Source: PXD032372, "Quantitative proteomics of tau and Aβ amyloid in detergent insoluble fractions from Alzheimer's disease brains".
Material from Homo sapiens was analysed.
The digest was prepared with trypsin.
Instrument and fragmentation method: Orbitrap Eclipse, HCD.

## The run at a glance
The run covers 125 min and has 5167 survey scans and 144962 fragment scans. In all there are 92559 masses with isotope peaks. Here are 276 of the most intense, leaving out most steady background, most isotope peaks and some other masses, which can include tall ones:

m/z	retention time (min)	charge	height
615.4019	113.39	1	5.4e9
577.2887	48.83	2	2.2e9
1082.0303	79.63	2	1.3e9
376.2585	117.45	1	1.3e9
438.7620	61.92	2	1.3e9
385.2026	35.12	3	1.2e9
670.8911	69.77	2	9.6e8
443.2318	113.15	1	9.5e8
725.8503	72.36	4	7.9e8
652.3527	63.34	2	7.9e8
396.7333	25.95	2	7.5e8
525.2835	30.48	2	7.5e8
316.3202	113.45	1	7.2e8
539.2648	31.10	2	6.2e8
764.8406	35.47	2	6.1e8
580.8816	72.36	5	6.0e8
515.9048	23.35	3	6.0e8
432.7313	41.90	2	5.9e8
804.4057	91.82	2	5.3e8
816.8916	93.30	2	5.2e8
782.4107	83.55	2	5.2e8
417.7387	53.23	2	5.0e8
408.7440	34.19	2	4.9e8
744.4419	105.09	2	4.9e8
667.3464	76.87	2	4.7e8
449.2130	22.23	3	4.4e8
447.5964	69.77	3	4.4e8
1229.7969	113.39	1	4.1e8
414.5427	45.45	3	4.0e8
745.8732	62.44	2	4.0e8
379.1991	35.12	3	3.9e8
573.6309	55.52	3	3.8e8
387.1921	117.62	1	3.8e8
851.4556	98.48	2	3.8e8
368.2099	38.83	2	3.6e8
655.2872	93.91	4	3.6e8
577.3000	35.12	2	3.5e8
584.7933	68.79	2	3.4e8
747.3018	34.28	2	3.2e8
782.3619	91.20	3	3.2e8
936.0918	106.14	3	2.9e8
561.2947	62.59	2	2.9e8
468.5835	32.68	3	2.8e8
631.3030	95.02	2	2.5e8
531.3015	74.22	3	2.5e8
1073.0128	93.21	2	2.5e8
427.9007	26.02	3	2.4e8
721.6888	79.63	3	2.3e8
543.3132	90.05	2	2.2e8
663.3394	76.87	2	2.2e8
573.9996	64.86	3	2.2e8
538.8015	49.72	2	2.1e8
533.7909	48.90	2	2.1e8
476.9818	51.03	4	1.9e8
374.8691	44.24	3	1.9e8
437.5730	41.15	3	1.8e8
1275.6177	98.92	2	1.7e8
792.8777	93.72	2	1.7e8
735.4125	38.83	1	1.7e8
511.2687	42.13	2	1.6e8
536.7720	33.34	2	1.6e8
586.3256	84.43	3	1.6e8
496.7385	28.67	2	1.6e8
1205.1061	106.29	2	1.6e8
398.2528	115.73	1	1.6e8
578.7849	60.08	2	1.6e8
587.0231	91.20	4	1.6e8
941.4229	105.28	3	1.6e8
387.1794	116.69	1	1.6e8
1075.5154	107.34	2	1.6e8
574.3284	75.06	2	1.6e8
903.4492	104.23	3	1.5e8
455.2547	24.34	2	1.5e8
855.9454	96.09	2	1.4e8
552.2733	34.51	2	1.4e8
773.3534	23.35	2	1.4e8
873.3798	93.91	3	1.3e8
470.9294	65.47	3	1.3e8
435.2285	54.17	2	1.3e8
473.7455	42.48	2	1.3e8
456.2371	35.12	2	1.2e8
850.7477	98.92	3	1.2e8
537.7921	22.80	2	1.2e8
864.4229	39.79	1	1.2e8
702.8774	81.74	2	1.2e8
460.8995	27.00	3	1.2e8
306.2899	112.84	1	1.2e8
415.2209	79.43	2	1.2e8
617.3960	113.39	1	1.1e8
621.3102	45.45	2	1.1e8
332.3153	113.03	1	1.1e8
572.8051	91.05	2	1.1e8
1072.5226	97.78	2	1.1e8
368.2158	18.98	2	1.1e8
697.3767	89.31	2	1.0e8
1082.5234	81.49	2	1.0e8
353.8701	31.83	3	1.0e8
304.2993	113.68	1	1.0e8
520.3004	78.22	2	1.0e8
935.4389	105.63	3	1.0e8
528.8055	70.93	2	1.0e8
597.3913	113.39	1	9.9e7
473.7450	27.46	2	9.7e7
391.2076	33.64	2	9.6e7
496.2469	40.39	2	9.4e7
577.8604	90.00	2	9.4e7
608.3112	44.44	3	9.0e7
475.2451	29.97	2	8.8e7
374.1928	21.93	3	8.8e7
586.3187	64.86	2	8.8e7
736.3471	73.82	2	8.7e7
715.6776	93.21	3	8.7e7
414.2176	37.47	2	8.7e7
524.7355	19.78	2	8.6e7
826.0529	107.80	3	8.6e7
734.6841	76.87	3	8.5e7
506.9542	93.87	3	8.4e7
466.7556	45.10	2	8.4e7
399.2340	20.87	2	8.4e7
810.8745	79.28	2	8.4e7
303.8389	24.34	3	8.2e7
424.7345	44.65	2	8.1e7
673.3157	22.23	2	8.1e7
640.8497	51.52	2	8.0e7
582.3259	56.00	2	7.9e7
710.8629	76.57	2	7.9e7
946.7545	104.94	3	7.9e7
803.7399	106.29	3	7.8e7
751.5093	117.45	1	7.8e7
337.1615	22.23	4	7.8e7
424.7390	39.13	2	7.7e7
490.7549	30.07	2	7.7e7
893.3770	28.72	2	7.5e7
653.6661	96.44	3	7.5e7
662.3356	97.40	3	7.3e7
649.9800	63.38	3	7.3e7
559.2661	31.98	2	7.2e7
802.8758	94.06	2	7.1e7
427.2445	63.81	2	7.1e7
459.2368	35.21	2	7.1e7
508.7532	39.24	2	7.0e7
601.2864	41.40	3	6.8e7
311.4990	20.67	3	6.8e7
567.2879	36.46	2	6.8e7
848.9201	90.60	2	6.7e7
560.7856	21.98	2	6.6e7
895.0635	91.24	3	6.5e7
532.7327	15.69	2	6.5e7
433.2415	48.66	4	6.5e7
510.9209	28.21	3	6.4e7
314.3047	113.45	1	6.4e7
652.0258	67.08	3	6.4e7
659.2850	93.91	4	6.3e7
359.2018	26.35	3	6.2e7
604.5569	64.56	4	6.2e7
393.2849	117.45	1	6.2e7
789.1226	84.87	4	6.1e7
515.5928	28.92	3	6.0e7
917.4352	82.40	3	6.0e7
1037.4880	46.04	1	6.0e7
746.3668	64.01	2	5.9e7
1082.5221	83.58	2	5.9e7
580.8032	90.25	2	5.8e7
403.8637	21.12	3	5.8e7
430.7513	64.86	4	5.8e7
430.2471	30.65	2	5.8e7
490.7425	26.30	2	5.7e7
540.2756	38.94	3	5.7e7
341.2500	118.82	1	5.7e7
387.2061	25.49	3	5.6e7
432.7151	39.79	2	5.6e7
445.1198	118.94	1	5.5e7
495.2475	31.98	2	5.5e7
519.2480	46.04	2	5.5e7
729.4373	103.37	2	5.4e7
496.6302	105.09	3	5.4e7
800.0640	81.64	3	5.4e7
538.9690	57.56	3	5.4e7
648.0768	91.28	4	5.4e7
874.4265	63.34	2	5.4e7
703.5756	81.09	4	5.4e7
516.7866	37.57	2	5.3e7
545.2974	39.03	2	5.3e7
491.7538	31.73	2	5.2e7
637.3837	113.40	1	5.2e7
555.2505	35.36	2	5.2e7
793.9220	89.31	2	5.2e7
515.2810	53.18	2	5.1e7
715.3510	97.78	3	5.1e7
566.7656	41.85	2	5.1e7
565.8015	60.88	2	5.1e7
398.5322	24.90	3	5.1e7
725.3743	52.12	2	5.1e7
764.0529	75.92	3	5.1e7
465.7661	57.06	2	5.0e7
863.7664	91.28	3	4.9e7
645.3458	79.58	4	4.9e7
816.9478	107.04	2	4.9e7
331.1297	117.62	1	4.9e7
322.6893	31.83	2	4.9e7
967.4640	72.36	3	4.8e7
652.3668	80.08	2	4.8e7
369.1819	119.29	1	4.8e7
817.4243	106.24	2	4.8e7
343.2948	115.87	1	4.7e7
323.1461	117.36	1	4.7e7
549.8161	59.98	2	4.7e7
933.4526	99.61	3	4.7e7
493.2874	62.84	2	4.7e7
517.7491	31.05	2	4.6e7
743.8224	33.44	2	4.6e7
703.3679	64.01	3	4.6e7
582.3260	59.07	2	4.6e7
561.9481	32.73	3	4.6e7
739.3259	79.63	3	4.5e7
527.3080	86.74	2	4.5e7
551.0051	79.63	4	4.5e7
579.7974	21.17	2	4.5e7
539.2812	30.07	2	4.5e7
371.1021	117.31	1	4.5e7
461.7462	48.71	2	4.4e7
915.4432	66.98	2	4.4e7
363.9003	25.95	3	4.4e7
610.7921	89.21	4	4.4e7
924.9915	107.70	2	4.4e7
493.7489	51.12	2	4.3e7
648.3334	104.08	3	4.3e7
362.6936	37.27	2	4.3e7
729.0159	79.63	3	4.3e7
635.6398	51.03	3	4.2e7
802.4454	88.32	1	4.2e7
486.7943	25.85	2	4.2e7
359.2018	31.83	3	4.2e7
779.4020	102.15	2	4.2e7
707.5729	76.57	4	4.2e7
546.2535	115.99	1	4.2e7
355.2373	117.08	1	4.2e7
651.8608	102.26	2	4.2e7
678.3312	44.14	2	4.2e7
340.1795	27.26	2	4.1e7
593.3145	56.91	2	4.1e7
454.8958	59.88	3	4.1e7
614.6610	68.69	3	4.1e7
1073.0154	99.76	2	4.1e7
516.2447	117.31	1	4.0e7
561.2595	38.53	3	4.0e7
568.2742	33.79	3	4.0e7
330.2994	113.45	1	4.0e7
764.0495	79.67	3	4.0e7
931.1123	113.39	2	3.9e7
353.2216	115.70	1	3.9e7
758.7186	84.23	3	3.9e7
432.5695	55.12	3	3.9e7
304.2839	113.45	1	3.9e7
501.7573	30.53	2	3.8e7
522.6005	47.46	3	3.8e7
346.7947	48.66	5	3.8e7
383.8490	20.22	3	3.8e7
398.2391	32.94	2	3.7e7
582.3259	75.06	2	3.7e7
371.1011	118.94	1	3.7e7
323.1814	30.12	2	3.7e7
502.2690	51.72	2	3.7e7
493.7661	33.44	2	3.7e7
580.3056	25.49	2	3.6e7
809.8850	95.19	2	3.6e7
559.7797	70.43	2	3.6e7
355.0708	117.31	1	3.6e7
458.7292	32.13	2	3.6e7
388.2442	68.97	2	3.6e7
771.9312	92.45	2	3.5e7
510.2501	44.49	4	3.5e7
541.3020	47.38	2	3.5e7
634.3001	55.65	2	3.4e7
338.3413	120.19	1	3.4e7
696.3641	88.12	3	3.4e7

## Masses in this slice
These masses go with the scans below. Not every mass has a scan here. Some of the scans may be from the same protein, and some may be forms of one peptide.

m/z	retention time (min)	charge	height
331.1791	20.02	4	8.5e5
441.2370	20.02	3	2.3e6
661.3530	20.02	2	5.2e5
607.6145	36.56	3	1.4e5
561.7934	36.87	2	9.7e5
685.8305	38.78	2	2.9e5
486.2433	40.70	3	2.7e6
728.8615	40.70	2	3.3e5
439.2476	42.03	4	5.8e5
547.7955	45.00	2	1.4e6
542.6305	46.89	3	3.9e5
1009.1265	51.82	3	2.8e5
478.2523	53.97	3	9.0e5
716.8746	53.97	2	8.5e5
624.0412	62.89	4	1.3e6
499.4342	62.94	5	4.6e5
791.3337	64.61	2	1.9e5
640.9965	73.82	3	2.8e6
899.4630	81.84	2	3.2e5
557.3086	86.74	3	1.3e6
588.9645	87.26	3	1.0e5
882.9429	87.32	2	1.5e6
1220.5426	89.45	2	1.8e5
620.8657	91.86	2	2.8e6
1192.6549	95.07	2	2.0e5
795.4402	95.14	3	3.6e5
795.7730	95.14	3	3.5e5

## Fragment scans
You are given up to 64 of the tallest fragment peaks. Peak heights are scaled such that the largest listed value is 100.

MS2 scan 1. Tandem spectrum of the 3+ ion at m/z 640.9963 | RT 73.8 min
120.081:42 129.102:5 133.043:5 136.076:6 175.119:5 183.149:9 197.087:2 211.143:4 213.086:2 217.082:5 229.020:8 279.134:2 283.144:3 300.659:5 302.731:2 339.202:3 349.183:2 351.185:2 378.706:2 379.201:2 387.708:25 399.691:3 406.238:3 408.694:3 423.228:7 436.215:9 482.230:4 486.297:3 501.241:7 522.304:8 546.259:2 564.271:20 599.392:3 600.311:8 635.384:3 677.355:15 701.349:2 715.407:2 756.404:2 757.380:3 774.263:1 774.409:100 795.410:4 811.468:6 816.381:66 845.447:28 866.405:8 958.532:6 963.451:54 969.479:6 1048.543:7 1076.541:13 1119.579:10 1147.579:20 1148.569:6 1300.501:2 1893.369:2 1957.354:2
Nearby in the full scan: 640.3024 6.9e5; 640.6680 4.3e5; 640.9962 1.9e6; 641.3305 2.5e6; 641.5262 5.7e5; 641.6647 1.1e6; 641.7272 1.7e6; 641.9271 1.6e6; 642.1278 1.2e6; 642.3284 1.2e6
Annotation: immonium F (120.081); y1+ (175.119); internal PL-CO (183.149); internal PL (211.143); internal TD (217.082); b5++ (300.659); internal PLQ (339.202); y3+ (349.183); b6++ (351.185); y7-H2O++ (378.706); y7-NH3++ (379.201); y7++ (387.708); b7-H2O++ (399.691); b7++ (408.694); y8++ (423.228); y4+ (436.215); b8++ (482.230); b4+ (501.241); y5-H2O+ (546.259); y5+ (564.271); b5+ (600.311); y6+ (677.355); b6+ (701.349); y7-H2O+ (756.404); y7-NH3+ (757.380); y7+ (774.409); b7+ (816.381); y8+ (845.447); y9+ (958.532); b8+ (963.451); a9+ (1048.543); b9+ (1076.541); a10+ (1119.579); b10+ (1147.579)
Possible sequences:
#1 RSQEVTDFLAPLQSSSR: 99%
From: Protein piccolo (PCLO, Q9Y6V0)

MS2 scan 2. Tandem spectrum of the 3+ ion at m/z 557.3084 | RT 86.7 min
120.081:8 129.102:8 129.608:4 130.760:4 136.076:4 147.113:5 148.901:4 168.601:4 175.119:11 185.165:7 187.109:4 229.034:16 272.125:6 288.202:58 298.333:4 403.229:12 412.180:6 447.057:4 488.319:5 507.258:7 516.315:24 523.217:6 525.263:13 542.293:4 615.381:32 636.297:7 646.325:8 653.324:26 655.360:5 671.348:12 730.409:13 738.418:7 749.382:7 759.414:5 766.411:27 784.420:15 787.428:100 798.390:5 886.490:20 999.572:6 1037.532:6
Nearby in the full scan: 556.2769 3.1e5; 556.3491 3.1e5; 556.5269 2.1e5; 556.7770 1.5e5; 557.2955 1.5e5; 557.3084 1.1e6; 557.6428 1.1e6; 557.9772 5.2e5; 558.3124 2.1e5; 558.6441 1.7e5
Annotation: y1+ (175.119); internal VGD (272.125); y2+ (288.202); y3+ (403.229); b4-H2O+ (412.180); y4+ (516.315); b5-H2O+ (525.263); y5+ (615.381); b6-H2O+ (653.324); y6+ (730.409); b7-H2O+ (766.411); b7+ (784.420); y7+ (787.428); y8+ (886.490); y9+ (999.572); b10-H2O+ (1037.532)
Possible sequences:
#1 EDGKLQLVGDVIDLR: 99%
From: Protein piccolo (PCLO, Q9Y6V0)

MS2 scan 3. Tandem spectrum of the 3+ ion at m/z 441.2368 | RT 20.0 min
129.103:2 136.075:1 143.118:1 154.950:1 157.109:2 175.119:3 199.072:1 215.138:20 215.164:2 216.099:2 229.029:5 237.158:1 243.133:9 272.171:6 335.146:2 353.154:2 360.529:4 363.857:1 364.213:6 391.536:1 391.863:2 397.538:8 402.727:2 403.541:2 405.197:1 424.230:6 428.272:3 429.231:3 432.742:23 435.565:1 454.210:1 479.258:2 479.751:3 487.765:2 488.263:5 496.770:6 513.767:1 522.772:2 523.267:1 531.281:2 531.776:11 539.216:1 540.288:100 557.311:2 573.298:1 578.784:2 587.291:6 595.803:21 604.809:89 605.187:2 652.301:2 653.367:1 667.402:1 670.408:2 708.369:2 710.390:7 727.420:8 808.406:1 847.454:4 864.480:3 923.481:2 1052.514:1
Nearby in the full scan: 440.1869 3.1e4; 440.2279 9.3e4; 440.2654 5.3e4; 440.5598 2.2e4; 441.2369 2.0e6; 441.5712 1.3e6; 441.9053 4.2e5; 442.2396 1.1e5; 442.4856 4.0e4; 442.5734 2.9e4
Annotation: y1-H2O+ (157.109); y1+ (175.119); a2+ (215.138); internal SQ (216.099); b2+ (243.133); y2+ (272.171); internal SQH-H2O (335.146); internal SQH (353.154); y9+++ (360.529); y6++ (364.213); y10+++ (403.541); y7-NH3++ (424.230); y3+ (428.272); y7++ (432.742); parent-NH3+++ (435.565); y8-H2O++ (487.765); y8-NH3++ (488.263); y8++ (496.770); y9-H2O++ (531.281); y9-NH3++ (531.776); y9++ (540.288); y4+ (557.311); y10-H2O++ (595.803); y10++ (604.809); b6+ (652.301); y5-NH3+ (653.367); y6-NH3+ (710.390); y6+ (727.420); y7-NH3+ (847.454); y7+ (864.480)
Possible sequences:
#1 IESQHGIERPR: 99%
From: Protein piccolo (PCLO, Q9Y6V0)

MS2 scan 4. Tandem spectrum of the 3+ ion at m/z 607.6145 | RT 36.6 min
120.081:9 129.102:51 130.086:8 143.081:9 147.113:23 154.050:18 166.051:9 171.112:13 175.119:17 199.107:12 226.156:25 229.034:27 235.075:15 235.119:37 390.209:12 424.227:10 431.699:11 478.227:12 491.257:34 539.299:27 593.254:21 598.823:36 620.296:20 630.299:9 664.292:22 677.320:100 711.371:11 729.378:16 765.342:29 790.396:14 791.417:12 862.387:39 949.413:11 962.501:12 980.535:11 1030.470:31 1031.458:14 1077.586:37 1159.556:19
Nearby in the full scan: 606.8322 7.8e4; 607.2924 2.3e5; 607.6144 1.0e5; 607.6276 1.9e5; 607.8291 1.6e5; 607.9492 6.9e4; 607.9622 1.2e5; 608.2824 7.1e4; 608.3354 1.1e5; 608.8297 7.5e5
Annotation: y1+ (175.119); b2+ (235.075); y8++ (431.699); y4+ (478.227); y5+ (593.254); y6+ (664.292); y7+ (765.342); y8+ (862.387); y11+ (1159.556)
Possible sequences:
#1 SM(+15.99)SDPKPLSPTADESSR: 99%
From: Protein piccolo (PCLO, Q9Y6V0)

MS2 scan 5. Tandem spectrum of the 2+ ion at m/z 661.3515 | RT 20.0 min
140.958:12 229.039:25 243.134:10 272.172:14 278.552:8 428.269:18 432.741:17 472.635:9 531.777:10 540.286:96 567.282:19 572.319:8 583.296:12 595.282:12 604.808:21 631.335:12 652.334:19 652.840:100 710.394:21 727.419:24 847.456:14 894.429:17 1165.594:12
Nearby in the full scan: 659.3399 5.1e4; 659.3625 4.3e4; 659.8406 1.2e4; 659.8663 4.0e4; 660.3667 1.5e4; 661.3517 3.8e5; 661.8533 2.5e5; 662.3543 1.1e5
Same neutral mass as scan 3, in a different charge state and at about the same time. The peaks in common include that scan's b2+, y2+, y3+, y6+, y7++, y9++ and y10++.
Annotation: b2+ (243.134); y2+ (272.172); y3+ (428.269); y7++ (432.741); y9-NH3++ (531.777); y9++ (540.286); b5+ (595.282); y10++ (604.808); parent-NH3++ (652.840); y6-NH3+ (710.394); y6+ (727.419); y7-NH3+ (847.456); b8+ (894.429)
Possible sequences:
#1 IESQHGIERPR: 99%
From: Protein piccolo (PCLO, Q9Y6V0)

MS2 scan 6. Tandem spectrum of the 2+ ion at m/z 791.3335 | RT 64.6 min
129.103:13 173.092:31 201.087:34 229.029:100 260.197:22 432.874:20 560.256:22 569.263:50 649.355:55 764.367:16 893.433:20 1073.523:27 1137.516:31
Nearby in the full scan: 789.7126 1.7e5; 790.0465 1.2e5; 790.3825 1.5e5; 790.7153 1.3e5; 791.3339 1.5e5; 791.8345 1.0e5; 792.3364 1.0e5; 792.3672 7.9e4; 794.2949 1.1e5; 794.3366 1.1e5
Annotation: y1-H2O+ (129.103); a2+ (173.092); b2+ (201.087); y2+ (260.197); y9-H2O++ (560.256); y9++ (569.263); y5+ (649.355); y7+ (893.433); y9-CH4SO+ (1073.523); y9+ (1137.516)
Possible sequences:
#1 AEEDPM(+15.99)EDPYELK: 90%
From: Protein piccolo (PCLO, Q9Y6V0)

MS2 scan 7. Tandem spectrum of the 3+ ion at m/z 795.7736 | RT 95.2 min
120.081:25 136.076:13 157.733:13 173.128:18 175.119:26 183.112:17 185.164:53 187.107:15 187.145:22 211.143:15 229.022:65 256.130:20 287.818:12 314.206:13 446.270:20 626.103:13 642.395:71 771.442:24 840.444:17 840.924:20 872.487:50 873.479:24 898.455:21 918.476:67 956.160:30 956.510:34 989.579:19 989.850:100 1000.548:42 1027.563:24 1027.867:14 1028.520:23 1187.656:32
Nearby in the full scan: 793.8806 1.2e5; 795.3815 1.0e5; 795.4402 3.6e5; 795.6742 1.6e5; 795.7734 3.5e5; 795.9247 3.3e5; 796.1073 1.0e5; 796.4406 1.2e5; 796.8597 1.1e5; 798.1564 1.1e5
Annotation: y1+ (175.119); b2+ (187.107); b3-H2O+ (256.130); y4+ (446.270); y6+ (642.395); y7+ (771.442); y8+ (872.487); y9+ (1000.548)
Possible sequences:
#1 VSSIAVQTVAEISVQTEPVGTIR as its M+1 isotope: 90%
From: Protein piccolo (PCLO, Q9Y6V0)

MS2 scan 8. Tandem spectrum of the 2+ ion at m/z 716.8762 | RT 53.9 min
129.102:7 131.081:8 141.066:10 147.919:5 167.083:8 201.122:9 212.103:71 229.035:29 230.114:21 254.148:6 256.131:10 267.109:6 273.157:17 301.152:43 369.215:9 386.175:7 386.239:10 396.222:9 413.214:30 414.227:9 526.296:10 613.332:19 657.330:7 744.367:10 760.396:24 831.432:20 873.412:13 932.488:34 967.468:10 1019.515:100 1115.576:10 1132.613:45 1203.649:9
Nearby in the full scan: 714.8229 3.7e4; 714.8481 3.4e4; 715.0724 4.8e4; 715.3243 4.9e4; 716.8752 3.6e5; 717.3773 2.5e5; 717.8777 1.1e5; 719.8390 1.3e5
Annotation: y1-H2O+ (129.102); a2+ (131.081); b2-H2O+ (141.066); internal LS (201.122); b3-H2O+ (212.103); b3+ (230.114); internal HE (267.109); a4+ (273.157); b4+ (301.152); a5+ (386.239); b5-H2O+ (396.222); y3+ (413.214); b5+ (414.227); y4+ (526.296); y5+ (613.332); y6+ (760.396); y7+ (831.432); y8+ (932.488); y9+ (1019.515); y10-NH3+ (1115.576); y10+ (1132.613); y11+ (1203.649)
Possible sequences:
#1 GTAALSTAFSLHEK: 99%
From: Protein piccolo (PCLO, Q9Y6V0)

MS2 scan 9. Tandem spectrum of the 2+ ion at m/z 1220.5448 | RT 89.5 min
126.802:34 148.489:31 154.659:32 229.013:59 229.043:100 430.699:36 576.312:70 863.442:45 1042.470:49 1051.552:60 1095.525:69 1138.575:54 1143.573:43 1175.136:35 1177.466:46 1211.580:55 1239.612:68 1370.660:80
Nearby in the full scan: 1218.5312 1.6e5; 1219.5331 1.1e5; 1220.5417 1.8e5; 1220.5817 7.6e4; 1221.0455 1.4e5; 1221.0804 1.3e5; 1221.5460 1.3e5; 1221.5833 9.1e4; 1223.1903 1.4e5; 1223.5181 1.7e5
Annotation: y6+ (576.312); y9+ (863.442); y11+ (1051.552); y12+ (1138.575); y13+ (1239.612); y14+ (1370.660)
Possible sequences:
#1 DLEPDYSSYMTSSTSSIGGISSR: 90%
From: Protein piccolo (PCLO, Q9Y6V0)

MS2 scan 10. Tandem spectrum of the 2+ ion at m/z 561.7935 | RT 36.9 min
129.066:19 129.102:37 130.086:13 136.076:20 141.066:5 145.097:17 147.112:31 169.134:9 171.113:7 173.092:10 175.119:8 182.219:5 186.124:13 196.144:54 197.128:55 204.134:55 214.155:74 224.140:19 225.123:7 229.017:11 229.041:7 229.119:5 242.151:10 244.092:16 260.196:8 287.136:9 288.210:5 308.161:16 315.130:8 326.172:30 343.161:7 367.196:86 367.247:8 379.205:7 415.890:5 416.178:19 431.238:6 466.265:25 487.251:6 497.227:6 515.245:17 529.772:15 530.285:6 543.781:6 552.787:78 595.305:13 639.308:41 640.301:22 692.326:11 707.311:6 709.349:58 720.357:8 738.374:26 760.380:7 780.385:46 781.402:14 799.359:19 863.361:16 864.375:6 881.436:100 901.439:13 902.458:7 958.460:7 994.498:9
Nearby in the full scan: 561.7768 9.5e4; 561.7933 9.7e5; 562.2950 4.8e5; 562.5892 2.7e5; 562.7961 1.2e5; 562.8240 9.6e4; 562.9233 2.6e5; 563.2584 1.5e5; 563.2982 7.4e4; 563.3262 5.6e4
Annotation: y1-H2O+ (129.102); y1-NH3+ (130.086); immonium Y (136.076); internal TA-CO (145.097); y1+ (147.112); internal TA (173.092); y2-H2O+ (186.124); y2+ (204.134); a2+ (214.155); b2-H2O+ (224.140); b2-NH3+ (225.123); internal EV (229.119); b2+ (242.151); internal NE (244.092); internal TAN (287.136); internal ANE (315.130); b3-NH3+ (326.172); internal NEV (343.161); y3+ (367.196); internal TANE (416.178); y4+ (466.265); parent-H2O++ (552.787); y5+ (595.305); b6-H2O+ (639.308); y6-NH3+ (692.326); y6+ (709.349); b7-H2O+ (738.374); y7+ (780.385); y8+ (881.436); b8-H2O+ (901.439); b9-H2O+ (958.460)
Possible sequences:
#1 QITANEVYGK: 99%
From: Protein piccolo (PCLO, Q9Y6V0)

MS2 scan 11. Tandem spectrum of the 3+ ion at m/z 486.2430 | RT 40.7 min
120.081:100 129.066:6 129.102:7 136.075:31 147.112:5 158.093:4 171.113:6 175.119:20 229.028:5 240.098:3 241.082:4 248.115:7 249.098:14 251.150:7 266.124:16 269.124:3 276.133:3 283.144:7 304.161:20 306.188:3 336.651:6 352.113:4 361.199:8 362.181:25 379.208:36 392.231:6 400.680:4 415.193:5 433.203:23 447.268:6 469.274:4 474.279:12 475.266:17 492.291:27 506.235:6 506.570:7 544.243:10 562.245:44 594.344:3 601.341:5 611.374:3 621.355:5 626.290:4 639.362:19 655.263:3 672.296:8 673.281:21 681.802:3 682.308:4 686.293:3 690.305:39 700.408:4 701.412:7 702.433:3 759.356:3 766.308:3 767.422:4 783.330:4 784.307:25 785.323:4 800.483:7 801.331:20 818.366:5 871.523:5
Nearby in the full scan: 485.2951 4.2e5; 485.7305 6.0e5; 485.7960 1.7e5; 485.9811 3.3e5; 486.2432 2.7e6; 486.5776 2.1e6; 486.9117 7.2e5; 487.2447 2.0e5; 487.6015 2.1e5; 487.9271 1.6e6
Annotation: immonium F (120.081); y1-NH3+ (158.093); y1+ (175.119); b2-H2O+ (248.115); b2-NH3+ (249.098); internal HL (251.150); b2+ (266.124); internal FQ (276.133); y2+ (304.161); y5-H2O++ (336.651); b3-H2O+ (361.199); b3-NH3+ (362.181); b3+ (379.208); y6-H2O++ (400.680); y3-H2O+ (415.193); y3+ (433.203); b4-H2O+ (474.279); b4-NH3+ (475.266); b4+ (492.291); y4+ (562.245); b5-H2O+ (621.355); b5+ (639.362); y5-H2O+ (672.296); y5-NH3+ (673.281); y5+ (690.305); b6+ (767.422); y6-NH3+ (801.331); y6+ (818.366)
Possible sequences:
#1 QHLLFQQEEER: 99%
From: Protein piccolo (PCLO, Q9Y6V0)

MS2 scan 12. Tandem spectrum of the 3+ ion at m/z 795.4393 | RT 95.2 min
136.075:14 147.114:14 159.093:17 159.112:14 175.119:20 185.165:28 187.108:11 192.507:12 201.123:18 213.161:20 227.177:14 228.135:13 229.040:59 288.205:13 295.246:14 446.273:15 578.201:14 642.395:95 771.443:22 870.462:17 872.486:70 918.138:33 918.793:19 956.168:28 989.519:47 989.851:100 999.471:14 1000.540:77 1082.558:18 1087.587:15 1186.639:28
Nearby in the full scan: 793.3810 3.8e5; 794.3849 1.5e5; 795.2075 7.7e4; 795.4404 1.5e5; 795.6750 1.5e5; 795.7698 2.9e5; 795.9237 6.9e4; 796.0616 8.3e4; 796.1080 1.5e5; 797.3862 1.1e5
Annotation: a2+ (159.112); y1+ (175.119); b2+ (187.108); internal SI (201.123); internal VQ (228.135); y2+ (288.205); y4+ (446.273); y6+ (642.395); y7+ (771.443); y8+ (872.486); y9+ (1000.540); y11+ (1186.639)
Possible sequences:
#1 VSSIAVQTVAEISVQTEPVGTIR: 90%
From: Protein piccolo (PCLO, Q9Y6V0)

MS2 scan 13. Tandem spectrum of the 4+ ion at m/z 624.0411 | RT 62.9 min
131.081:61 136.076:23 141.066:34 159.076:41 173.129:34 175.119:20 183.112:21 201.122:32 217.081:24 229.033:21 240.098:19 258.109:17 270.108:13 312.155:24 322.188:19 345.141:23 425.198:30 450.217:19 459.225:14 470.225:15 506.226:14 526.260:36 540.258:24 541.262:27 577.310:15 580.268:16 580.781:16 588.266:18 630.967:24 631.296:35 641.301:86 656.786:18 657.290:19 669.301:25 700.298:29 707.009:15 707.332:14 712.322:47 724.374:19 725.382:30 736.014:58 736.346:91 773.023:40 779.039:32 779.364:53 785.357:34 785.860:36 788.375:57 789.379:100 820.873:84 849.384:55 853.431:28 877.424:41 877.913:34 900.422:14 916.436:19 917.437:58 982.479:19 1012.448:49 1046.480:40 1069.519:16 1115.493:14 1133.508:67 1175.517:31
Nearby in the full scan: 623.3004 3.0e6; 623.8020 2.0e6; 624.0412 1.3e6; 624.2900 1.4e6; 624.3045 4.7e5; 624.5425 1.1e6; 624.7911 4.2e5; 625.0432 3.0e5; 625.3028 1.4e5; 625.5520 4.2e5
Annotation: a2+ (131.081); immonium Y (136.076); b2-H2O+ (141.066); b2+ (159.076); internal SL-CO (173.129); y1+ (175.119); internal SL-H2O (183.112); internal SL (201.122); internal ES (217.081); b3-H2O+ (270.108); internal HLA (322.188); y7++ (425.198); b5-H2O+ (470.225); y4+ (526.260); y9++ (588.266); y16+++ (630.967); y16+++ iso1 (631.296); y5+ (641.301); y10++ (656.786); y10++ iso1 (657.290); y17+++ (669.301); y11++ (700.298); y18+++ (707.009); y6+ (712.322); y19+++ (736.014); y19+++ iso1 (736.346); y20+++ (779.039); y13++ (785.357); y13++ iso1 (785.860); y14++ (820.873); y7+ (849.384); y15++ (877.424); y8+ (1012.448); y9+ (1175.517)
Possible sequences:
#1 GTESLDHLAGLSHYYHADTSYR: 99%
From: Protein piccolo (PCLO, Q9Y6V0)

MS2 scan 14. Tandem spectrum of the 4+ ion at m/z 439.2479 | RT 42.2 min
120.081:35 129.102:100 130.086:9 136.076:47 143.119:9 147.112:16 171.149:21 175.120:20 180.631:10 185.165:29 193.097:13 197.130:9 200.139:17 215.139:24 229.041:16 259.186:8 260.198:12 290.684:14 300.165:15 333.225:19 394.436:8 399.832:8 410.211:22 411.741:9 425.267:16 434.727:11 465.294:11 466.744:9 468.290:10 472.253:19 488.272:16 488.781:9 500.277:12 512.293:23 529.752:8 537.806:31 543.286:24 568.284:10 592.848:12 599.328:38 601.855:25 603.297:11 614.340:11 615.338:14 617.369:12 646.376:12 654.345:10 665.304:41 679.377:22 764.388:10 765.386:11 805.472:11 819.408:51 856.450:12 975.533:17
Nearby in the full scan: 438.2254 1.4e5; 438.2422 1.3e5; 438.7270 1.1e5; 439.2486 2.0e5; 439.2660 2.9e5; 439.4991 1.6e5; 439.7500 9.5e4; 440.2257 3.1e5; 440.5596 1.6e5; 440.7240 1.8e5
Annotation: immonium Y (136.076); y1+ (175.120); b5++ (290.684); y5++ (300.165); y7++ (410.211); b7++ (411.741); y3+ (425.267); b4-H2O+ (465.294); y8++ (466.744); b8++ (468.290); y4+ (512.293); y5+ (599.328); b7-NH3+ (805.472); y7+ (819.408)
Possible sequences:
#1 KRPTPLEIGYSSHLR: 99%
From: Protein piccolo (PCLO, Q9Y6V0)

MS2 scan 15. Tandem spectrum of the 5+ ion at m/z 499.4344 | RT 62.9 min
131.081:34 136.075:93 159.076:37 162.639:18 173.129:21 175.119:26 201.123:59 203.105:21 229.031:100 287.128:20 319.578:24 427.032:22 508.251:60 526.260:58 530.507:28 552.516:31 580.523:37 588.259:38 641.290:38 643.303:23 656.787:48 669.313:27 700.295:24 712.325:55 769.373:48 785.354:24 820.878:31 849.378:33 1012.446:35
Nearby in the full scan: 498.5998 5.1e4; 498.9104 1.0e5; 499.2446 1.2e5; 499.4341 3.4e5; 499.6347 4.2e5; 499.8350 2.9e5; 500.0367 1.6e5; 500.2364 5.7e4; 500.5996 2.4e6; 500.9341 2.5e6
Same neutral mass as scan 13, in a different charge state and at about the same time. Recurring here: scan 13's y7+, y8+, y9++, y10++, y11++, y13++, y14++ and y17+++.
Annotation: a2+ (131.081); immonium Y (136.075); b2+ (159.076); internal SL-CO (173.129); y1+ (175.119); internal SL (201.123); y4-H2O+ (508.251); y4+ (526.260); y9++ (588.259); y5+ (641.290); y10++ (656.787); y17+++ (669.313); y11++ (700.295); y6+ (712.325); y13++ (785.354); y14++ (820.878); y7+ (849.378); y8+ (1012.446)
Possible sequences:
#1 GTESLDHLAGLSHYYHADTSYR: 99%
From: Protein piccolo (PCLO, Q9Y6V0)

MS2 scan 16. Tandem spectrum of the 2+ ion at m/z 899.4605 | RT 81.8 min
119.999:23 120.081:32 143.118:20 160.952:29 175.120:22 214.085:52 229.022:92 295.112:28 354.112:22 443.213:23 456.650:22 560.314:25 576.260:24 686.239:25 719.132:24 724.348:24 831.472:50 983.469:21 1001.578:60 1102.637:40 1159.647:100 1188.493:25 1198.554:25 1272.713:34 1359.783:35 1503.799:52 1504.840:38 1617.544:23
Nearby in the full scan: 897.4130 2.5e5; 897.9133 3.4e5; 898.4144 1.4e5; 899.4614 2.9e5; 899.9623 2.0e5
Annotation: immonium F (120.081); y1+ (175.120); b2+ (295.112); y5+ (560.314); y8+ (831.472); y10+ (1001.578); y11+ (1102.637); y12+ (1159.647); y13+ (1272.713); y14+ (1359.783); y16+ (1503.799)
Possible sequences:
#1 FM(+15.99)GSSLGTGLGTLGNTIR: 99%
From: Protein piccolo (PCLO, Q9Y6V0)

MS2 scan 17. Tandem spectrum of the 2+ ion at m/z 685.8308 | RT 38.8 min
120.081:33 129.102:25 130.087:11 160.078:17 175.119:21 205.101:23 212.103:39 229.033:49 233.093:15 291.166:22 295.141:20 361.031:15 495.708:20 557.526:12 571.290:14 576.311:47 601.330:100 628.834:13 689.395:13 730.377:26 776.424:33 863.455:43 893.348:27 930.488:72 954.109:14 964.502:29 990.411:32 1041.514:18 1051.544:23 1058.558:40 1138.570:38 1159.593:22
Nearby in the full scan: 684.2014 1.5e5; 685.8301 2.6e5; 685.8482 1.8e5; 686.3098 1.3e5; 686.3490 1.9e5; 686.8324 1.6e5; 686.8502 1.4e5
Relative to scan 9, this peptide measures about 1069.43 Da lighter. The peaks in common include scan 9's y6+, y9+, y11+ and y12+.
Annotation: y1+ (175.119); a2+ (205.101); b2+ (233.093); y6+ (576.311); y7+ (689.395); y8+ (776.424); y9+ (863.455); y10+ (964.502); y11+ (1051.544); y12+ (1138.570)
Possible sequences:
#1 MTSSTSSIGGISSR: 99%
From: Protein piccolo (PCLO, Q9Y6V0)

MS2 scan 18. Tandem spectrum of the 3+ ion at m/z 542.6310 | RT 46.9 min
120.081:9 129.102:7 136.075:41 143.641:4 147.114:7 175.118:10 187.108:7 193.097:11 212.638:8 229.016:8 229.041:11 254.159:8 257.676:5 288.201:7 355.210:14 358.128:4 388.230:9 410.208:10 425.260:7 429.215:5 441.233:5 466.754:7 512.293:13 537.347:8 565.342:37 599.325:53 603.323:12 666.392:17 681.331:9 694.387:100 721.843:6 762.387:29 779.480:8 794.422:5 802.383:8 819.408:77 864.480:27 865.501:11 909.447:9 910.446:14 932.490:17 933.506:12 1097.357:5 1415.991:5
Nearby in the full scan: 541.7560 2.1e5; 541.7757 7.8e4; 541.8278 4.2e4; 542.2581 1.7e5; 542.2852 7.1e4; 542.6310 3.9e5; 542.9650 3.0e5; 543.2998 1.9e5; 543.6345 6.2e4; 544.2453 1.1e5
Against scan 14, the neutral mass is about 128.09 Da lighter. Shared peaks include scan 14's y1+, y3+, y4+, y5+, y7+, y7++ and y8++.
Annotation: immonium Y (136.075); y1+ (175.118); b2+ (254.159); y2+ (288.201); b3+ (355.210); y7++ (410.208); y3+ (425.260); internal TPLE (441.233); y8++ (466.754); y4+ (512.293); a5+ (537.347); b5+ (565.342); y5+ (599.325); a6+ (666.392); b6+ (694.387); y6+ (762.387); y7-NH3+ (802.383); y7+ (819.408); y8+ (932.490)
Possible sequences:
#1 RPTPLEIGYSSHLR: 99%
From: Protein piccolo (PCLO, Q9Y6V0)

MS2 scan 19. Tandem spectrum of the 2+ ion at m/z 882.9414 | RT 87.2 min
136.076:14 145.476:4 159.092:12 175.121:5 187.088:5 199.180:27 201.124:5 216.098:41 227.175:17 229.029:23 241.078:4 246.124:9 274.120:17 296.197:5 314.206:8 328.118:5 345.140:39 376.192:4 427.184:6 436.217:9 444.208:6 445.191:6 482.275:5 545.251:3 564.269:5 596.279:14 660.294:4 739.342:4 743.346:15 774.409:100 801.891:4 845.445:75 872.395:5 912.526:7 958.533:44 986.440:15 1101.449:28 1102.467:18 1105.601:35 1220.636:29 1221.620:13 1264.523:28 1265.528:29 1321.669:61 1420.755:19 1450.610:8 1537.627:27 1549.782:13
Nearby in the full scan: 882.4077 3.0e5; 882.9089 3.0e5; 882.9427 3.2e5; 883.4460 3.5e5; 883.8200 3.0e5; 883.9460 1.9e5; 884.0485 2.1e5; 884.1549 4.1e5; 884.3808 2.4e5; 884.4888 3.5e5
Against scan 1, the neutral mass is about 156.10 Da lighter. Shared peaks include that scan's y1+, y4+, y5+, y7+, y8+ and y9+. Shifted by that mass: scan 1's b4+ to 345.140 (b3+ here), b5+ to 444.208 (b4+ here), b6+ to 545.251 (b5+ here), b7+ to 660.294 (b6+ here).
Annotation: y1+ (175.121); internal VT (201.124); b2+ (216.098); b3-NH3+ (328.118); b3+ (345.140); b4-NH3+ (427.184); y4+ (436.217); b4+ (444.208); internal EVTD (445.191); b5+ (545.251); y5+ (564.269); b6+ (660.294); y7+ (774.409); y8+ (845.445); y9+ (958.533); y10+ (1105.601); y11+ (1220.636); y12+ (1321.669); y13+ (1420.755); y14+ (1549.782)
Possible sequences:
#1 SQEVTDFLAPLQSSSR: 99%
From: Protein piccolo (PCLO, Q9Y6V0)
Further peaks fit a co-eluting peptide: LISWYDNEFGYSNR (2+), giving b2+ (227.175); b3+ (314.206); y3+ (376.192); y5+ (596.279); y6+ (743.346); y10+ (1264.523); y11+ (1450.610); y12+ (1537.627)

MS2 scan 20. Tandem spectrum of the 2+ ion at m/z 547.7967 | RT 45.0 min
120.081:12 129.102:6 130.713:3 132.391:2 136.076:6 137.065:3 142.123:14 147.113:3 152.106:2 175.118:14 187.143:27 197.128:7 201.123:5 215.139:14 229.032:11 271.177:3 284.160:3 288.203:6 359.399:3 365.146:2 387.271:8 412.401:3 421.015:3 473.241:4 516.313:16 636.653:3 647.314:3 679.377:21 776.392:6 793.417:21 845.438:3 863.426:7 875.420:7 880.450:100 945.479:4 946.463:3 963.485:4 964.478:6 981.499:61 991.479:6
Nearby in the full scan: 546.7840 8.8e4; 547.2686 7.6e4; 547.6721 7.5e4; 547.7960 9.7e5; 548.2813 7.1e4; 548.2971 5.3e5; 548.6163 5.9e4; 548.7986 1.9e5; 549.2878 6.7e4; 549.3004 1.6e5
Annotation: immonium Y (136.076); y1+ (175.118); a2+ (187.143); b2-H2O+ (197.128); b2+ (215.139); y2-NH3+ (271.177); b3-H2O+ (284.160); y2+ (288.203); internal SNY (365.146); y3+ (387.271); y4+ (516.313); y5+ (679.377); y6-NH3+ (776.392); y6+ (793.417); y7-NH3+ (863.426); y7+ (880.450); y8-H2O+ (963.485); y8-NH3+ (964.478); y8+ (981.499)
Possible sequences:
#1 ITSNYEVIR: 99%
From: Protein piccolo (PCLO, Q9Y6V0)

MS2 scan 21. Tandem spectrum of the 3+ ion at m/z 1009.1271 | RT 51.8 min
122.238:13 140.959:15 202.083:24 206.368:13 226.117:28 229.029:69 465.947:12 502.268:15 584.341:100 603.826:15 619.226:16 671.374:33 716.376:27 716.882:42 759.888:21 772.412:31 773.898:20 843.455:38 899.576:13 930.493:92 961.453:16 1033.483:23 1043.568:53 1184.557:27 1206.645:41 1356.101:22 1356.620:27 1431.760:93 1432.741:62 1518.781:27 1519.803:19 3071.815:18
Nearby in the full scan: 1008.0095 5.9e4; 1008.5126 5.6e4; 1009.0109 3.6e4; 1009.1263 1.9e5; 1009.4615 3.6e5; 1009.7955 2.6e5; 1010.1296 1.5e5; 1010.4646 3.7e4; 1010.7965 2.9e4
Annotation: b3+ (202.083); internal PQ (226.117); internal PQYL (502.268); y5+ (584.341); y11++ (603.826); y6+ (671.374); y13++ (716.376); y13++ iso1 (716.882); y14++ (759.888); y7+ (772.412); y8+ (843.455); y9+ (930.493); y10+ (1043.568); y11+ (1206.645); y25++ (1356.101); y13+ (1431.760); y14+ (1518.781)
Possible sequences:
#1 GGSLGC(+57.02)QTEADSDTQSPQYLSATSPPKDK: 90%
From: Protein piccolo (PCLO, Q9Y6V0)

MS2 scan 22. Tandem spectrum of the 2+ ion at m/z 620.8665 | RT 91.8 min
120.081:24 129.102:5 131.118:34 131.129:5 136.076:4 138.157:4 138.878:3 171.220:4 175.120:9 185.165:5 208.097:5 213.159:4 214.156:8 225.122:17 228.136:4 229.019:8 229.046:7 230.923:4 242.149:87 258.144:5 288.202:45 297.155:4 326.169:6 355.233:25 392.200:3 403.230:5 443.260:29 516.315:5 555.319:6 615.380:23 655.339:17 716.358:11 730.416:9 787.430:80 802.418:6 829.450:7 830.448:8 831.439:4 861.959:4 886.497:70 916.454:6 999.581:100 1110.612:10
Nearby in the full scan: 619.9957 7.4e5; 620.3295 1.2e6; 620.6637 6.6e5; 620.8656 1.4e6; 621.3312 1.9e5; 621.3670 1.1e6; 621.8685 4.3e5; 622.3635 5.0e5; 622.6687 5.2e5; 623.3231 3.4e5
Against scan 2, this peptide measures about 429.18 Da lighter. Recurring here: scan 2's y1+, y2+, y3+, y4+, y5+, y7+, y8+ and y9+. Moved by the same mass: that scan's b7+ to 355.233 (b3+ here).
Annotation: y1+ (175.120); internal LV-CO (185.165); internal LV (213.159); a2+ (214.156); b2-NH3+ (225.122); b2+ (242.149); y2+ (288.202); b3+ (355.233); y3+ (403.230); y4+ (516.315); y10-H2O++ (555.319); y5+ (615.380); y7+ (787.430); y8+ (886.497); y9+ (999.581); y10-NH3+ (1110.612)
Possible sequences:
#1 LQLVGDVIDLR: 99%
From: Protein piccolo (PCLO, Q9Y6V0)
Further peaks fit a co-eluting peptide: DKFPEVIINFPDPAQK (3+), giving y4+ (443.260); y6+ (655.339); b6+ (716.358); y8+ (916.454)

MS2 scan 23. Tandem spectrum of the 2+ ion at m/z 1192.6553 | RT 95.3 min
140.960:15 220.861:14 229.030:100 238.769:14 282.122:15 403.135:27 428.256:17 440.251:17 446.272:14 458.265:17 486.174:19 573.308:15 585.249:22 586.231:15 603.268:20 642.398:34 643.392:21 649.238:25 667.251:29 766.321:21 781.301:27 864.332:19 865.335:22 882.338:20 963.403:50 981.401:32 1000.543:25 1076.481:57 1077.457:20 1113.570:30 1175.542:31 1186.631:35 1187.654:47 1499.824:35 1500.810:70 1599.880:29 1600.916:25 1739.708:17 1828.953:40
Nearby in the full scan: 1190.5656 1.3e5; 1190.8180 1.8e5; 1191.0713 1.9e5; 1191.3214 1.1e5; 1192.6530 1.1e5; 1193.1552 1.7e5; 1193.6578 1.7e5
The same neutral mass as scan 12, in a different charge state and at about the same time. The peaks in common include scan 12's y4+, y6+, y9+ and y11+.
Annotation: y4-H2O+ (428.256); b5-H2O+ (440.251); y4+ (446.272); b5+ (458.265); y6+ (642.398); y9+ (1000.543); y11+ (1186.631); y14+ (1499.824)
Possible sequences:
#1 VSSIAVQTVAEISVQTEPVGTIR: 90%
From: Protein piccolo (PCLO, Q9Y6V0)

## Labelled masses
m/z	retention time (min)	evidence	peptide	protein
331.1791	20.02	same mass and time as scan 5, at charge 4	IESQHGIERPR	PCLO
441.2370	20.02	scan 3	IESQHGIERPR	PCLO
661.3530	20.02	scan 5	IESQHGIERPR	PCLO
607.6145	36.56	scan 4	SM(+15.99)SDPKPLSPTADESSR	PCLO
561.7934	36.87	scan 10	QITANEVYGK	PCLO
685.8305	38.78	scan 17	MTSSTSSIGGISSR	PCLO
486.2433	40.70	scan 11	QHLLFQQEEER	PCLO
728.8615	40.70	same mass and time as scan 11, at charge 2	QHLLFQQEEER	PCLO
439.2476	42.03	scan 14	KRPTPLEIGYSSHLR	PCLO
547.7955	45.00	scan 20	ITSNYEVIR	PCLO
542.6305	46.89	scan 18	RPTPLEIGYSSHLR	PCLO
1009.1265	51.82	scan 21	GGSLGC(+57.02)QTEADSDTQSPQYLSATSPPKDK	PCLO
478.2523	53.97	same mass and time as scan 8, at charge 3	GTAALSTAFSLHEK	PCLO
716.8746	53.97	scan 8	GTAALSTAFSLHEK	PCLO
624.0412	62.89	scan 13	GTESLDHLAGLSHYYHADTSYR	PCLO
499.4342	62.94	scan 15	GTESLDHLAGLSHYYHADTSYR	PCLO
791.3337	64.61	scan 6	AEEDPM(+15.99)EDPYELK	PCLO
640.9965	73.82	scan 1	RSQEVTDFLAPLQSSSR	PCLO
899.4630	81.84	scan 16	FM(+15.99)GSSLGTGLGTLGNTIR	PCLO
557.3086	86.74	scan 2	EDGKLQLVGDVIDLR	PCLO
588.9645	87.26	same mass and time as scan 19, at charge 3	SQEVTDFLAPLQSSSR	PCLO
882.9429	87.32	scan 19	SQEVTDFLAPLQSSSR	PCLO
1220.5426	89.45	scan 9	DLEPDYSSYMTSSTSSIGGISSR	PCLO
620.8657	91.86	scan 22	LQLVGDVIDLR	PCLO
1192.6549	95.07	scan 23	VSSIAVQTVAEISVQTEPVGTIR	PCLO
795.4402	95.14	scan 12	VSSIAVQTVAEISVQTEPVGTIR	PCLO
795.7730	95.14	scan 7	VSSIAVQTVAEISVQTEPVGTIR as its M+1 isotope	PCLO

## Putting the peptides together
- Scans 1, 2, 3, 4, 5, 6, 7, 8, 9, 10, 11, 12, 13, 14, 15, 16, 17, 18, 19, 20, 21, 22 and 23: 19 peptides of Protein piccolo (PCLO, Q9Y6V0). These scans cover residues 2717-2731, 2757-2766, 3265-3275, 3513-3535, 3562-3605, 3678-3694, 3847-3857, 3974-3982, 4058-4071, 4087-4103, 4110-4122, 4135-4156, 4211-4233 and 4255-4272 of its 5142 residues.